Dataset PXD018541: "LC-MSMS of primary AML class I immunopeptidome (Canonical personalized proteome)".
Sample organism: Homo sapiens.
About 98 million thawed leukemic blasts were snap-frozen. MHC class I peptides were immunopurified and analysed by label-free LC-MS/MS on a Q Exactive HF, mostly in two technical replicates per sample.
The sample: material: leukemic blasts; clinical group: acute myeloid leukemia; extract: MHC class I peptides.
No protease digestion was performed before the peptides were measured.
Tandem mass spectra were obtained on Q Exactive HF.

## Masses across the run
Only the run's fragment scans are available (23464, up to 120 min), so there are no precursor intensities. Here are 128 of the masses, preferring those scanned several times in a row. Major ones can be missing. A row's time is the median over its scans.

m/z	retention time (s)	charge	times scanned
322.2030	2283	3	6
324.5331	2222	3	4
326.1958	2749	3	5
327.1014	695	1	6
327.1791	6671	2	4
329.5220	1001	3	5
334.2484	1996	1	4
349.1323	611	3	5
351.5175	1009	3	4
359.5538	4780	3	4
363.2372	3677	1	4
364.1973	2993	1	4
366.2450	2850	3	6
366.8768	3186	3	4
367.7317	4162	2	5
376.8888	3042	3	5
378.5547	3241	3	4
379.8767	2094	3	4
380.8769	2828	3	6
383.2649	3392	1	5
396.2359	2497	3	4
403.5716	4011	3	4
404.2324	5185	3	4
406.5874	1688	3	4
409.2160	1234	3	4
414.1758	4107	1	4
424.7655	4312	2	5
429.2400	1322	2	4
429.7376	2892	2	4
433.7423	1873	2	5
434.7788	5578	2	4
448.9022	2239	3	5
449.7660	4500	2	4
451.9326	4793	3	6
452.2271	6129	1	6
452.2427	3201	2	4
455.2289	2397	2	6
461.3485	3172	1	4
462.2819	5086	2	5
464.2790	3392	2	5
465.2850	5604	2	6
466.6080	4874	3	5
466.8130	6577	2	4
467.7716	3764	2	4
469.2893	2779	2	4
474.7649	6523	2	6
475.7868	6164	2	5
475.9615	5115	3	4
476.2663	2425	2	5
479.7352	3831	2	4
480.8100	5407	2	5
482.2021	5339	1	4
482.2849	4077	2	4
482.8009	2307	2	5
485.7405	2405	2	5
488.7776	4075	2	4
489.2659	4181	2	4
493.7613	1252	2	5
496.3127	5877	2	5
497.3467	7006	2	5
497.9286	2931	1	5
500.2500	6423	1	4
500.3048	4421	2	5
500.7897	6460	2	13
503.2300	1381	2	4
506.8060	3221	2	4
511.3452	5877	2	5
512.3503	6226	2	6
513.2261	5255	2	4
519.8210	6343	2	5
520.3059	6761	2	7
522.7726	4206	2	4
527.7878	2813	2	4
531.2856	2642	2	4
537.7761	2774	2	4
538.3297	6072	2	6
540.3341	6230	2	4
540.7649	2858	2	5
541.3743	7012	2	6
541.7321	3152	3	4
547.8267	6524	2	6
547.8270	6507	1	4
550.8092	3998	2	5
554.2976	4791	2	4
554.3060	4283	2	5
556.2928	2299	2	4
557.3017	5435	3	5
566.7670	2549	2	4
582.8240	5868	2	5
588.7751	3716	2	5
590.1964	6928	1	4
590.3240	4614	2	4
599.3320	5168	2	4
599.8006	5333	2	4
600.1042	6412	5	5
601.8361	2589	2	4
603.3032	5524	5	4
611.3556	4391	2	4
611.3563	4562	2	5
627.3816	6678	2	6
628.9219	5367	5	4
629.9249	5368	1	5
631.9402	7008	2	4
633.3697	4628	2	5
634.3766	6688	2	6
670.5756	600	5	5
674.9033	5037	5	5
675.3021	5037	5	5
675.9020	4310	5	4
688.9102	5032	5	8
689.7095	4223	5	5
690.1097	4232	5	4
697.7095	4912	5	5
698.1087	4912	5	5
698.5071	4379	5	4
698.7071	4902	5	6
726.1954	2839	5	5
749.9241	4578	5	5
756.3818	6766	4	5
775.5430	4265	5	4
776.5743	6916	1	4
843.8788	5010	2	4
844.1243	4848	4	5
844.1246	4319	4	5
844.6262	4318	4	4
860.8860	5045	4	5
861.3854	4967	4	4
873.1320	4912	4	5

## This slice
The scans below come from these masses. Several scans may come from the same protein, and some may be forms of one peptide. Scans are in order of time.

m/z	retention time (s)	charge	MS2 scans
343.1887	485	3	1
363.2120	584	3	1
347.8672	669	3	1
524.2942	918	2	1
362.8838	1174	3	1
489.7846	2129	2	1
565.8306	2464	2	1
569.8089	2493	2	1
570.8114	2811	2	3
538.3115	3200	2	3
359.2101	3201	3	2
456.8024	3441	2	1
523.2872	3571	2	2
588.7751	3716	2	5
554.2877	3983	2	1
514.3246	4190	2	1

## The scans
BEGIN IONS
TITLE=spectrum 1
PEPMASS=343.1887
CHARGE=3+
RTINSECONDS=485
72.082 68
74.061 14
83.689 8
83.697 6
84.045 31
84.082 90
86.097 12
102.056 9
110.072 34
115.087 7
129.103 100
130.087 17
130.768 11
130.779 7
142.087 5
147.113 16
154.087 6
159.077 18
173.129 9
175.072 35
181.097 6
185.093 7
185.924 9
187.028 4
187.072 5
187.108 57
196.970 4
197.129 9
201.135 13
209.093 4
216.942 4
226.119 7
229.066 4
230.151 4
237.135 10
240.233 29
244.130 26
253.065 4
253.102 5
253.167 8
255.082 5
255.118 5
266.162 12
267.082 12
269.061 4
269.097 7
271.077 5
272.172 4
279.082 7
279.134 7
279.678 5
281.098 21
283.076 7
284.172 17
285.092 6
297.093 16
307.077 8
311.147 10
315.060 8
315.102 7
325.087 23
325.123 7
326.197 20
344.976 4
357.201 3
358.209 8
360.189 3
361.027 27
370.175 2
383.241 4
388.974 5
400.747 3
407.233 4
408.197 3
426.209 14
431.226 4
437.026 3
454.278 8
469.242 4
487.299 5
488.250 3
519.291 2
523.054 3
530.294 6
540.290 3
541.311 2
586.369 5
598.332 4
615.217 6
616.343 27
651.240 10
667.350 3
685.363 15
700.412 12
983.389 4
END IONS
Best match: DVKSGSAVHK, 99%
Fragment ions:
147.11,y1
74.06,y1^2+
284.17,y2
383.24,y3
454.28,y4
541.31,y5
598.33,y6
685.36,y7
407.23,y8^2+
244.13,b5^2+
129.10,y1-H2O
130.09,y1-NH3
266.16,y2-H2O
667.35,y7-H2O
469.24,b5-H2O
279.13,b6-NH3^2+
187.11,a2
360.19,int(KSGS)
72.08,imm V
84.08,imm K-NH3
110.07,imm H

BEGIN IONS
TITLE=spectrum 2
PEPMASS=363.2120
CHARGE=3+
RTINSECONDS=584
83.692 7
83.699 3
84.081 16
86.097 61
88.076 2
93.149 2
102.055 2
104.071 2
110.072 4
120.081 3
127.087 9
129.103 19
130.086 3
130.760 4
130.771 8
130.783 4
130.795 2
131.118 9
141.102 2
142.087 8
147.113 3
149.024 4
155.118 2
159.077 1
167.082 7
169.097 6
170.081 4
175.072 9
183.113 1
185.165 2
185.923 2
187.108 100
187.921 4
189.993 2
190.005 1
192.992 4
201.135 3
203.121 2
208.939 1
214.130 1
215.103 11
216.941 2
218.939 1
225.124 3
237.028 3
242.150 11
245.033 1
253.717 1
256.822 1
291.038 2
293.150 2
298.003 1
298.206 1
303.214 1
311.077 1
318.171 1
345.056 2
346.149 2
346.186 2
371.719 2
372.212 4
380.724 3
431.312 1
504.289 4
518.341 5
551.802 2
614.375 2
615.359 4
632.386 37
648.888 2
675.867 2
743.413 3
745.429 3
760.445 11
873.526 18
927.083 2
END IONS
Best match: DVIQNSKRK, 99%
Fragment ions:
147.11,y1
303.21,y2
431.31,y3
518.34,y4
632.39,y5
760.45,y6
380.72,y6^2+
873.53,y7
215.10,b2
129.10,y1-H2O
130.09,y1-NH3
614.38,y5-H2O
615.36,y5-NH3
743.41,y6-NH3
371.72,y6-H2O^2+
372.21,y6-NH3^2+
187.11,a2
242.15,int(IQ)
84.08,imm K-NH3
86.10,imm L/I

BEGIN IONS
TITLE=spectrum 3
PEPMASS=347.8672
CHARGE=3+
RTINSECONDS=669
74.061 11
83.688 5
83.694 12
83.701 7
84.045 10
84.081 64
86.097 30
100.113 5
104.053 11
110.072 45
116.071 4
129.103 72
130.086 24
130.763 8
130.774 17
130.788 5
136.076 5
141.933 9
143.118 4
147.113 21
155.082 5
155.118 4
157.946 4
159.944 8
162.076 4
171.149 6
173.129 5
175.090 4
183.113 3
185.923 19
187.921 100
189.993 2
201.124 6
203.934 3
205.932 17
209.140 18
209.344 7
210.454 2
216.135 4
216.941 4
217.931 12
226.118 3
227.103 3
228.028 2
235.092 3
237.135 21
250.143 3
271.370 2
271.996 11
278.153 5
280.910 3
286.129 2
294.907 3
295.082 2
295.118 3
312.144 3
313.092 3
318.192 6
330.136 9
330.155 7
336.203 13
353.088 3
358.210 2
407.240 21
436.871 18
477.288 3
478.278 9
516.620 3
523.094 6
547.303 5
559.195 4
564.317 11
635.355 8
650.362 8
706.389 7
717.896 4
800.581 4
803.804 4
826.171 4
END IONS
Best match: HVVAASKAMK, 99%
Fragment ions:
147.11,y1
74.06,y1^2+
278.15,y2
477.29,y4
564.32,y5
635.36,y6
706.39,y7
237.14,b2
336.20,b3
407.24,b4
478.28,b5
129.10,y1-H2O
130.09,y1-NH3
318.19,b3-H2O
547.30,b6-H2O
209.14,a2
358.21,int(AASK)
84.08,imm K-NH3
104.05,imm M
110.07,imm H

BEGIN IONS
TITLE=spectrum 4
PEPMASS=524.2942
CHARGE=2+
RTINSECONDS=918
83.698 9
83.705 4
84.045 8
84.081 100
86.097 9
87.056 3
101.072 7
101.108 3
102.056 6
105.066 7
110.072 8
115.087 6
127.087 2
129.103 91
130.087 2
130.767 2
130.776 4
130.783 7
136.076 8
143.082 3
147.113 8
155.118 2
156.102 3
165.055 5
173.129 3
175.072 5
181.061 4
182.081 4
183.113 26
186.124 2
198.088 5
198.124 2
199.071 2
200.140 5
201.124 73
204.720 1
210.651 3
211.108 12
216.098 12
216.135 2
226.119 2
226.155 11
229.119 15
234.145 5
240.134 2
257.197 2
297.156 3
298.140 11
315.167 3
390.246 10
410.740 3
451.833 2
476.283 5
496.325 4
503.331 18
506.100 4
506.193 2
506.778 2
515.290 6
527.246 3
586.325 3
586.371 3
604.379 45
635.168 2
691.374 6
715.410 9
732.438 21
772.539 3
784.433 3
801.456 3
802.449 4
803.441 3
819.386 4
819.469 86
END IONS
Best match: EVSQTLRSK, 99%
Fragment ions:
147.11,y1
234.15,y2
390.25,y3
503.33,y4
604.38,y5
732.44,y6
819.47,y7
229.12,b2
129.10,y1-H2O
130.09,y1-NH3
216.14,y2-H2O
586.37,y5-H2O
715.41,y6-NH3
801.46,y7-H2O
802.45,y7-NH3
211.11,b2-H2O
298.14,b3-H2O
527.25,b5-H2O
102.06,a1
201.12,a2
515.29,p-H2O^2+
198.09,int(SQ-H2O)
216.10,int(SQ)
297.16,int(VSQ-H2O)
315.17,int(VSQ)
84.05,imm E-H2O
84.08,imm K-NH3
86.10,imm L/I
101.07,imm Q
101.11,imm K

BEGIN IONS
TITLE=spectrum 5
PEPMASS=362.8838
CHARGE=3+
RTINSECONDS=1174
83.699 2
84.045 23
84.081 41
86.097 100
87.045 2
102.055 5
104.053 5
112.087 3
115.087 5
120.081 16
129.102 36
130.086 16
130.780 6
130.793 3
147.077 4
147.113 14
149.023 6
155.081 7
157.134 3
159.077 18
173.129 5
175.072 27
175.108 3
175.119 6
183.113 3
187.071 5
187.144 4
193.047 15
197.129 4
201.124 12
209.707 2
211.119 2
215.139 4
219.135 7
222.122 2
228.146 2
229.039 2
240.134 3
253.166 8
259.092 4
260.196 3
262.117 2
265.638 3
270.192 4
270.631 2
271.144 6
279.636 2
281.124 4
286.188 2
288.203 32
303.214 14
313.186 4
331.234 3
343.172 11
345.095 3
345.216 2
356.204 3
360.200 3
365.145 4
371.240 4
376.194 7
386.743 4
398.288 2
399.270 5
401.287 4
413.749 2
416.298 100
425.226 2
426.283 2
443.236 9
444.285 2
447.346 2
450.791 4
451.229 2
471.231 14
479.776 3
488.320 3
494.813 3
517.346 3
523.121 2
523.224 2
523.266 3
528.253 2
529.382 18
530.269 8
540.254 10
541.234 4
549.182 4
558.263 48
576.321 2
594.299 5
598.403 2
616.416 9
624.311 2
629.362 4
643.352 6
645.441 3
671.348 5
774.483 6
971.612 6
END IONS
Best match: DARQSIIRK, 99%
Fragment ions:
147.11,y1
303.21,y2
416.30,y3
529.38,y4
616.42,y5
450.79,y7^2+
971.61,y8
187.07,b2
343.17,b3
471.23,b4
558.26,b5
279.64,b5^2+
671.35,b6
129.10,y1-H2O
130.09,y1-NH3
286.19,y2-NH3
398.29,y3-H2O
399.27,y3-NH3
598.40,y5-H2O
540.25,b5-H2O
541.23,b5-NH3
270.63,b5-H2O^2+
159.08,a2
443.24,a4
530.27,a5
643.35,a6
173.13,int(SI-CO)
183.11,int(SI-H2O)
201.12,int(SI)
228.15,int(AR)
270.19,int(IR)
356.20,int(ARQ)
84.05,imm Q-NH3
84.08,imm K-NH3
86.10,imm L/I
112.09,imm R-NH3

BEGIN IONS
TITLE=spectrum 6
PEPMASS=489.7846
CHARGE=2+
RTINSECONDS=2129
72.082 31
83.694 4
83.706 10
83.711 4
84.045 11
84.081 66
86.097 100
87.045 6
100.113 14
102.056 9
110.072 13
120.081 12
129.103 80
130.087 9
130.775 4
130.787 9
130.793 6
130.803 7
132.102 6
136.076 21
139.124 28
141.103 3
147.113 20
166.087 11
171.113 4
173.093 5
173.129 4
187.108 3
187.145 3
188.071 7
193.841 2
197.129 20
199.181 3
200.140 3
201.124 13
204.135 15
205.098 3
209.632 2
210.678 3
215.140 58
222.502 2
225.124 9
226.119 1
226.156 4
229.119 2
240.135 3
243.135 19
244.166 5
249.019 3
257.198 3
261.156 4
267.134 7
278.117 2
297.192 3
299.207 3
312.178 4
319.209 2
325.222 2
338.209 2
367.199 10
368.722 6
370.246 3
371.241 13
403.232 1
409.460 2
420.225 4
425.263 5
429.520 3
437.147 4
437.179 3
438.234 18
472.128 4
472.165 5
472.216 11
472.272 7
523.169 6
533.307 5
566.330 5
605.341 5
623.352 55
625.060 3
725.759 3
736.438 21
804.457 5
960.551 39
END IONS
Best match: ELLGKAYGK, 99%
Fragment ions:
147.11,y1
204.14,y2
367.20,y3
438.23,y4
566.33,y5
623.35,y6
312.18,y6^2+
736.44,y7
368.72,y7^2+
425.26,y8^2+
243.14,b2
129.10,y1-H2O
130.09,y1-NH3
187.11,y2-NH3
420.23,y4-H2O
225.12,b2-H2O
338.21,b3-H2O
102.06,a1
215.14,a2
171.11,int(LG)
200.14,int(KA)
299.21,int(LGK)
370.25,int(LGKA)
84.05,imm E-H2O
84.08,imm K-NH3
86.10,imm L/I
136.08,imm Y

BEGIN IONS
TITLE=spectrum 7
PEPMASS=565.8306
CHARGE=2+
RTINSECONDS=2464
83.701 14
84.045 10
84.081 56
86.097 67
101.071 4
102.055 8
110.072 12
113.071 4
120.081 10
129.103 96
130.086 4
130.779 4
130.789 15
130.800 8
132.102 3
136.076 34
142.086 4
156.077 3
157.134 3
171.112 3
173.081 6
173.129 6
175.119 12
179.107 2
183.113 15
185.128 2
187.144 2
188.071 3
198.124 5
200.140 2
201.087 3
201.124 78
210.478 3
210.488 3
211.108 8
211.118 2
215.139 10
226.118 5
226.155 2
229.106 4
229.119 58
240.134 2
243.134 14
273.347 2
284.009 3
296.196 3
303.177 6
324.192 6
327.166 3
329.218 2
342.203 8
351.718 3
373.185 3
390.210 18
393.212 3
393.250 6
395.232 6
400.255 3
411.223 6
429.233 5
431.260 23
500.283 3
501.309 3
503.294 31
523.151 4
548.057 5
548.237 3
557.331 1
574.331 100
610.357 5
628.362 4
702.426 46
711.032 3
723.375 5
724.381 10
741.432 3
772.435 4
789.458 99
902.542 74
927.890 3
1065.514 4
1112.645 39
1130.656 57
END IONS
Best match: EVLSKALSQR, 99%
Fragment ions:
175.12,y1
303.18,y2
390.21,y3
503.29,y4
574.33,y5
702.43,y6
351.72,y6^2+
789.46,y7
395.23,y7^2+
902.54,y8
501.31,y9^2+
229.12,b2
342.20,b3
429.23,b4
557.33,b5
628.36,b6
373.19,y3-NH3
772.44,y7-NH3
211.11,b2-H2O
324.19,b3-H2O
411.22,b4-H2O
610.36,b6-H2O
102.06,a1
201.12,a2
1130.66,p
157.13,int(AL-CO)
185.13,int(AL)
200.14,int(KA)
329.22,int(LSK)
400.26,int(LSKA)
84.05,imm E-H2O
84.08,imm K-NH3
86.10,imm L/I
101.07,imm Q

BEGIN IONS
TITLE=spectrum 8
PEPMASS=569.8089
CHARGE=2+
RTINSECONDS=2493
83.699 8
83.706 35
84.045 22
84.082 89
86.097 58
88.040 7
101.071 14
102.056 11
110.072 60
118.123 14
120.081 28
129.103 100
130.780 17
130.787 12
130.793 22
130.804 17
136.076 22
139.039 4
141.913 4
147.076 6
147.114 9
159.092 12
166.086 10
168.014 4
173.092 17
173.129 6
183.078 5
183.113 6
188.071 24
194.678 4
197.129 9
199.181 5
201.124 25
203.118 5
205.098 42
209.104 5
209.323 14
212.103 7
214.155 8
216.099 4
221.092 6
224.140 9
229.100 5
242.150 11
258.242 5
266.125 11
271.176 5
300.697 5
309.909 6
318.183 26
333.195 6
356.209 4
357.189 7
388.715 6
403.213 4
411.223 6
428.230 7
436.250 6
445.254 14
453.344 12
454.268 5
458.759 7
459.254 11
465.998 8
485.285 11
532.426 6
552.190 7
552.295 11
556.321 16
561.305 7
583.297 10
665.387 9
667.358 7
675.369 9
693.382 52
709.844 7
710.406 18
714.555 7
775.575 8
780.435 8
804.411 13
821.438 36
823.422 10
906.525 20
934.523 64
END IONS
Best match: EARKAHQLW, 99%
Fragment ions:
205.10,y1
318.18,y2
583.30,y4
357.19,b3
485.29,b4
556.32,b5
693.38,b6
821.44,b7
411.22,b7^2+
934.52,b8
428.23,y3-H2O
183.08,b2-H2O
675.37,b6-H2O
804.41,b7-NH3
458.76,b8-H2O^2+
459.25,b8-NH3^2+
102.06,a1
173.09,a2
665.39,a6
906.53,a8
84.05,imm E-H2O
84.08,imm K-NH3
86.10,imm L/I
101.07,imm Q
110.07,imm H
159.09,imm W

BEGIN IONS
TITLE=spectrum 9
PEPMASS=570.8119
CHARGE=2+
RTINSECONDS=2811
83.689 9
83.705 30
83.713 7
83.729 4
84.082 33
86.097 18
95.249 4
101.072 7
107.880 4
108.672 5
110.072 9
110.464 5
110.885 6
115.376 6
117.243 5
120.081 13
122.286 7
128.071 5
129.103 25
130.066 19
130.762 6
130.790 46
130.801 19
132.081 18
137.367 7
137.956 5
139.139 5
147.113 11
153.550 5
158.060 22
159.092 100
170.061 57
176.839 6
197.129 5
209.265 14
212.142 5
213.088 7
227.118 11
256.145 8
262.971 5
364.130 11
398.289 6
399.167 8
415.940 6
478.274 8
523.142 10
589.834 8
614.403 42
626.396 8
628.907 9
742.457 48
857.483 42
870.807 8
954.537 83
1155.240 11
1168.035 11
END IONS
Best match: WPDQPRITK, 99%
Fragment ions:
147.11,y1
614.40,y5
742.46,y6
857.48,y7
954.54,y8
399.17,b3
129.10,y1-H2O
256.15,a2
213.09,int(PD)
84.08,imm K-NH3
86.10,imm L/I
101.07,imm Q
159.09,imm W

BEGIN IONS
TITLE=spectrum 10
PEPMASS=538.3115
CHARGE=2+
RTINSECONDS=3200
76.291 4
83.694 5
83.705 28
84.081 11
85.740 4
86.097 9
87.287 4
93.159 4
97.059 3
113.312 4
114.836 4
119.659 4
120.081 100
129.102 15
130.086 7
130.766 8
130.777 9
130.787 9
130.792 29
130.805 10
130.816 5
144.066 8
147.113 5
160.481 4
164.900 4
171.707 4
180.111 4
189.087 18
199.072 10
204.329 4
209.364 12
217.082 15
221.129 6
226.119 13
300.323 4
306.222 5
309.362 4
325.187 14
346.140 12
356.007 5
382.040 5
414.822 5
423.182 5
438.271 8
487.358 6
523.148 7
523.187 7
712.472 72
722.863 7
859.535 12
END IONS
Best match: DTFPQVLKK, 99%
Fragment ions:
147.11,y1
487.36,y4
712.47,y6
859.54,y7
217.08,b2
129.10,y1-H2O
130.09,y1-NH3
199.07,b2-H2O
346.14,b3-H2O
189.09,a2
226.12,int(PQ)
325.19,int(PQV)
438.27,int(PQVL)
84.08,imm K-NH3
86.10,imm L/I
120.08,imm F

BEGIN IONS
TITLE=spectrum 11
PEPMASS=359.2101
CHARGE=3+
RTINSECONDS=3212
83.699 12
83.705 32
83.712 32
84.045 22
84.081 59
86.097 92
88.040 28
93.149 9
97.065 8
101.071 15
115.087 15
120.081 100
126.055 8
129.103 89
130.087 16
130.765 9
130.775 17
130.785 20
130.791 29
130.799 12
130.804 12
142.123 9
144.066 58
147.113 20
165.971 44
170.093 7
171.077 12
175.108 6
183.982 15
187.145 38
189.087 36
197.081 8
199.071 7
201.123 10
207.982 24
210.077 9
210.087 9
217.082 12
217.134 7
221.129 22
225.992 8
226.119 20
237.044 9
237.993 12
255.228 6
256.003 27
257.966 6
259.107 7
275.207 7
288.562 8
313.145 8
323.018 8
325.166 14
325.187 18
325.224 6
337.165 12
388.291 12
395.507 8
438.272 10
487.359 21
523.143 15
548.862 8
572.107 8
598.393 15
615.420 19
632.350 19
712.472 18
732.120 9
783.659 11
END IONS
The same neutral mass as scan 10, at another charge and at about the same time. Shared peaks include that scan's b2, y1, y4 and y6.
Best match: DTFPQVLKK, 99%
Fragment ions:
147.11,y1
275.21,y2
388.29,y3
487.36,y4
615.42,y5
712.47,y6
217.08,b2
129.10,y1-H2O
130.09,y1-NH3
598.39,y5-NH3
199.07,b2-H2O
88.04,a1
189.09,a2
325.19,int(PQV)
438.27,int(PQVL)
84.05,imm Q-NH3
84.08,imm K-NH3
86.10,imm L/I
101.07,imm Q
120.08,imm F

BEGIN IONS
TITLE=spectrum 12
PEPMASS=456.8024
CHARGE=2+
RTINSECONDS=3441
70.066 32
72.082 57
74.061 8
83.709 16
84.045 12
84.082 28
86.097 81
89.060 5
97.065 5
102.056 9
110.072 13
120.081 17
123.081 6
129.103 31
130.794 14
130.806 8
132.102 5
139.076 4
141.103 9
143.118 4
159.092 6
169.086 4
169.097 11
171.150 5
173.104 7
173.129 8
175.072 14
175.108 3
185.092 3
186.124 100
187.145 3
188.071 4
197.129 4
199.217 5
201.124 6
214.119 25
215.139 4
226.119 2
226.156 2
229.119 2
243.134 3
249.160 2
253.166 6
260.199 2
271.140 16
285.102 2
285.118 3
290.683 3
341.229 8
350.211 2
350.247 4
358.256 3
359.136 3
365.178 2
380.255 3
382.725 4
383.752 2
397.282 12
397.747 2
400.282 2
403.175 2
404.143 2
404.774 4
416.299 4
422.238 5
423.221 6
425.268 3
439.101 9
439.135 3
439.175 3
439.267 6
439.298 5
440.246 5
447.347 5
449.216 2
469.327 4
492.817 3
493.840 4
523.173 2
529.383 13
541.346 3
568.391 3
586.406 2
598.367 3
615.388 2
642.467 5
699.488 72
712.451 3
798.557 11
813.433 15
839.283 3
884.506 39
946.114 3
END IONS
Best match: NVGLIRKL, 99%
Fragment ions:
132.10,y1
260.20,y2
416.30,y3
529.38,y4
642.47,y5
699.49,y6
350.25,y6^2+
798.56,y7
214.12,b2
271.14,b3
186.12,a2
72.08,imm V
84.08,imm K-NH3
86.10,imm L/I

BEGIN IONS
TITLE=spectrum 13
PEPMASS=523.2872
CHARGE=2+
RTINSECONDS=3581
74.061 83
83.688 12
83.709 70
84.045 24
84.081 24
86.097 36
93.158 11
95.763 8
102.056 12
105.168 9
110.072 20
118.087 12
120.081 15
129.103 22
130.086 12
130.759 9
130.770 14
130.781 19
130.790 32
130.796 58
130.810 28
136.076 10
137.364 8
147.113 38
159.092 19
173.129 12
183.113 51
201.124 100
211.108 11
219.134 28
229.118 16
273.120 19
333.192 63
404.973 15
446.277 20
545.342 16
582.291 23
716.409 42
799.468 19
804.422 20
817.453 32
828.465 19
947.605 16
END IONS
Best match: EVTGNVIWK, 99%
Fragment ions:
147.11,y1
333.19,y2
446.28,y3
545.34,y4
716.41,y6
817.45,y7
229.12,b2
129.10,y1-H2O
130.09,y1-NH3
211.11,b2-H2O
582.29,b6-H2O
102.06,a1
201.12,a2
273.12,int(TGN)
74.06,imm T
84.05,imm E-H2O
84.08,imm K-NH3
86.10,imm L/I
159.09,imm W

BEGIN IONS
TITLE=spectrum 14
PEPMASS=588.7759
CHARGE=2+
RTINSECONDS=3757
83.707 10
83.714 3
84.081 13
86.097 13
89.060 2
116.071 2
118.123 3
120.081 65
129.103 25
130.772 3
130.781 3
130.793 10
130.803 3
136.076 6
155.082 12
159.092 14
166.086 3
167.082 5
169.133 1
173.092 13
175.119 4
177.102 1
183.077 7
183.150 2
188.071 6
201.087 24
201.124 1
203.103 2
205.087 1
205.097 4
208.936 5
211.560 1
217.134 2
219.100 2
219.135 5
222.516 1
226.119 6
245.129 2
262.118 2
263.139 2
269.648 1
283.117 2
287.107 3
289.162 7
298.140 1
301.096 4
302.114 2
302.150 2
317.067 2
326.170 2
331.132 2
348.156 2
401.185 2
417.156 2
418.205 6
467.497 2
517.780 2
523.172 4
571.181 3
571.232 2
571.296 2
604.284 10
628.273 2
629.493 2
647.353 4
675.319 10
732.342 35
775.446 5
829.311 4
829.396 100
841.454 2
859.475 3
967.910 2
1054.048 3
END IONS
Best match: EAFPGAWENR, 99%
Fragment ions:
175.12,y1
289.16,y2
418.21,y3
604.28,y4
675.32,y5
732.34,y6
829.40,y7
201.09,b2
348.16,b3
183.08,b2-H2O
173.09,a2
155.08,int(PG)
217.13,int(FP-CO)
226.12,int(PGA)
245.13,int(FP)
302.15,int(FPG)
120.08,imm F
159.09,imm W

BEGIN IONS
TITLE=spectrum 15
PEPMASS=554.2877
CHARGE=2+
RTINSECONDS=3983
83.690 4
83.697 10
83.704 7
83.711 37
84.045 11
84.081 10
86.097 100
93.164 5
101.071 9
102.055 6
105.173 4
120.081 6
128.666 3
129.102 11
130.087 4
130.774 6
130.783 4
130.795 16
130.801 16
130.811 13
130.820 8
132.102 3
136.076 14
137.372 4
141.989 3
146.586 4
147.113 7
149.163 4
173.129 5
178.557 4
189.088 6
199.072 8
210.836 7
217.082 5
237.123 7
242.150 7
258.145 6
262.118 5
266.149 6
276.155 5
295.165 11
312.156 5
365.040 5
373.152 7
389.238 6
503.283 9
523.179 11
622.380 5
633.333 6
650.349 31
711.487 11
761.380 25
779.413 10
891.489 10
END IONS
Best match: ESLQFNLEK, 99%
Fragment ions:
147.11,y1
276.16,y2
389.24,y3
503.28,y4
650.35,y5
891.49,y7
217.08,b2
129.10,y1-H2O
130.09,y1-NH3
258.15,y2-H2O
761.38,y6-NH3
199.07,b2-H2O
312.16,b3-H2O
102.06,a1
189.09,a2
242.15,int(LQ)
262.12,int(FN)
84.05,imm E-H2O
84.08,imm K-NH3
86.10,imm L/I
101.07,imm Q
120.08,imm F

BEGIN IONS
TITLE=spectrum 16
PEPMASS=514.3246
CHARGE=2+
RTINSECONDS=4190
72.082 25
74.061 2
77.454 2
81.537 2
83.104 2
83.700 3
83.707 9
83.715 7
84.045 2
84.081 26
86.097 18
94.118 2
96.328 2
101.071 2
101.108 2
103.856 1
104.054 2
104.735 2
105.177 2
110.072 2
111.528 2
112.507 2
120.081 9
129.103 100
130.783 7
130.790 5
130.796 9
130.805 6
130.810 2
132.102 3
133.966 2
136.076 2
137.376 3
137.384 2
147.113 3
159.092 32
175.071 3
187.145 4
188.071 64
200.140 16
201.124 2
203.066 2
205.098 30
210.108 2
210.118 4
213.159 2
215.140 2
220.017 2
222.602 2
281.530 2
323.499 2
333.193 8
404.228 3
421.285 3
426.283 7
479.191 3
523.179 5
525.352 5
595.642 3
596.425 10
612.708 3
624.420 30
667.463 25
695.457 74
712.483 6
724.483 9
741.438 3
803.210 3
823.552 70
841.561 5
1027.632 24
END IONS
Best match: VGLRVVAKW, 98%
Fragment ions:
205.10,y1
333.19,y2
404.23,y3
426.28,b4
525.35,b5
624.42,b6
695.46,b7
823.55,b8
741.44,y6-NH3
129.10,a2
596.43,a6
667.46,a7
200.14,int(AK)
72.08,imm V
84.08,imm K-NH3
86.10,imm L/I
101.11,imm K
159.09,imm W

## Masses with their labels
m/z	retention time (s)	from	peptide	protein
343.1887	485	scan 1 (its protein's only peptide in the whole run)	DVKSGSAVHK	UTP4 (rests on one peptide)
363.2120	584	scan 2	DVIQNSKRK	RPRD1B (or a close relative)
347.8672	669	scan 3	HVVAASKAMK	EIF3CL (or a close relative)
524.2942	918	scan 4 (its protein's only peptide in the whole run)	EVSQTLRSK	KCNK5 (rests on one peptide)
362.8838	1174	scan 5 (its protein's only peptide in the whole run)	DARQSIIRK	ARL6IP4 (rests on one peptide)
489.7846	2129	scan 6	ELLGKAYGK	EIF3CL (or a close relative)
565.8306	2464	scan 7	EVLSKALSQR	GADD45A
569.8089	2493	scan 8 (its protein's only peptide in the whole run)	EARKAHQLW	IMMT (rests on one peptide)
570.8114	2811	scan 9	WPDQPRITK	RSBN1L
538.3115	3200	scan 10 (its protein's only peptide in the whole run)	DTFPQVLKK	ERI1 (rests on one peptide)
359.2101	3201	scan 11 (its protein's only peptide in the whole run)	DTFPQVLKK	ERI1 (rests on one peptide)
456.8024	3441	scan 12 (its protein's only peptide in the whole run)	NVGLIRKL	IRAK4 (rests on one peptide)
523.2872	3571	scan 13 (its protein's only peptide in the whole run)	EVTGNVIWK	TMEM220 (rests on one peptide)
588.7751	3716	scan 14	EAFPGAWENR	APOBR
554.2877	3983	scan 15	ESLQFNLEK	TP53BP1
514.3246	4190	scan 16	VGLRVVAKW	TP53BP1

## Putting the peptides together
- Scans 3 and 6: 2 peptides of Eukaryotic translation initiation factor 3 subunit C-like protein (EIF3CL, B5ME19). These scans cover residues 84-92 and 737-746 of its 914 residues. Each could also come from a close relative.
- Scans 15 and 16: 2 peptides of TP53-binding protein 1 (TP53BP1, Q12888). These scans cover residues 1001-1009 and 1487-1495 of its 1972 residues.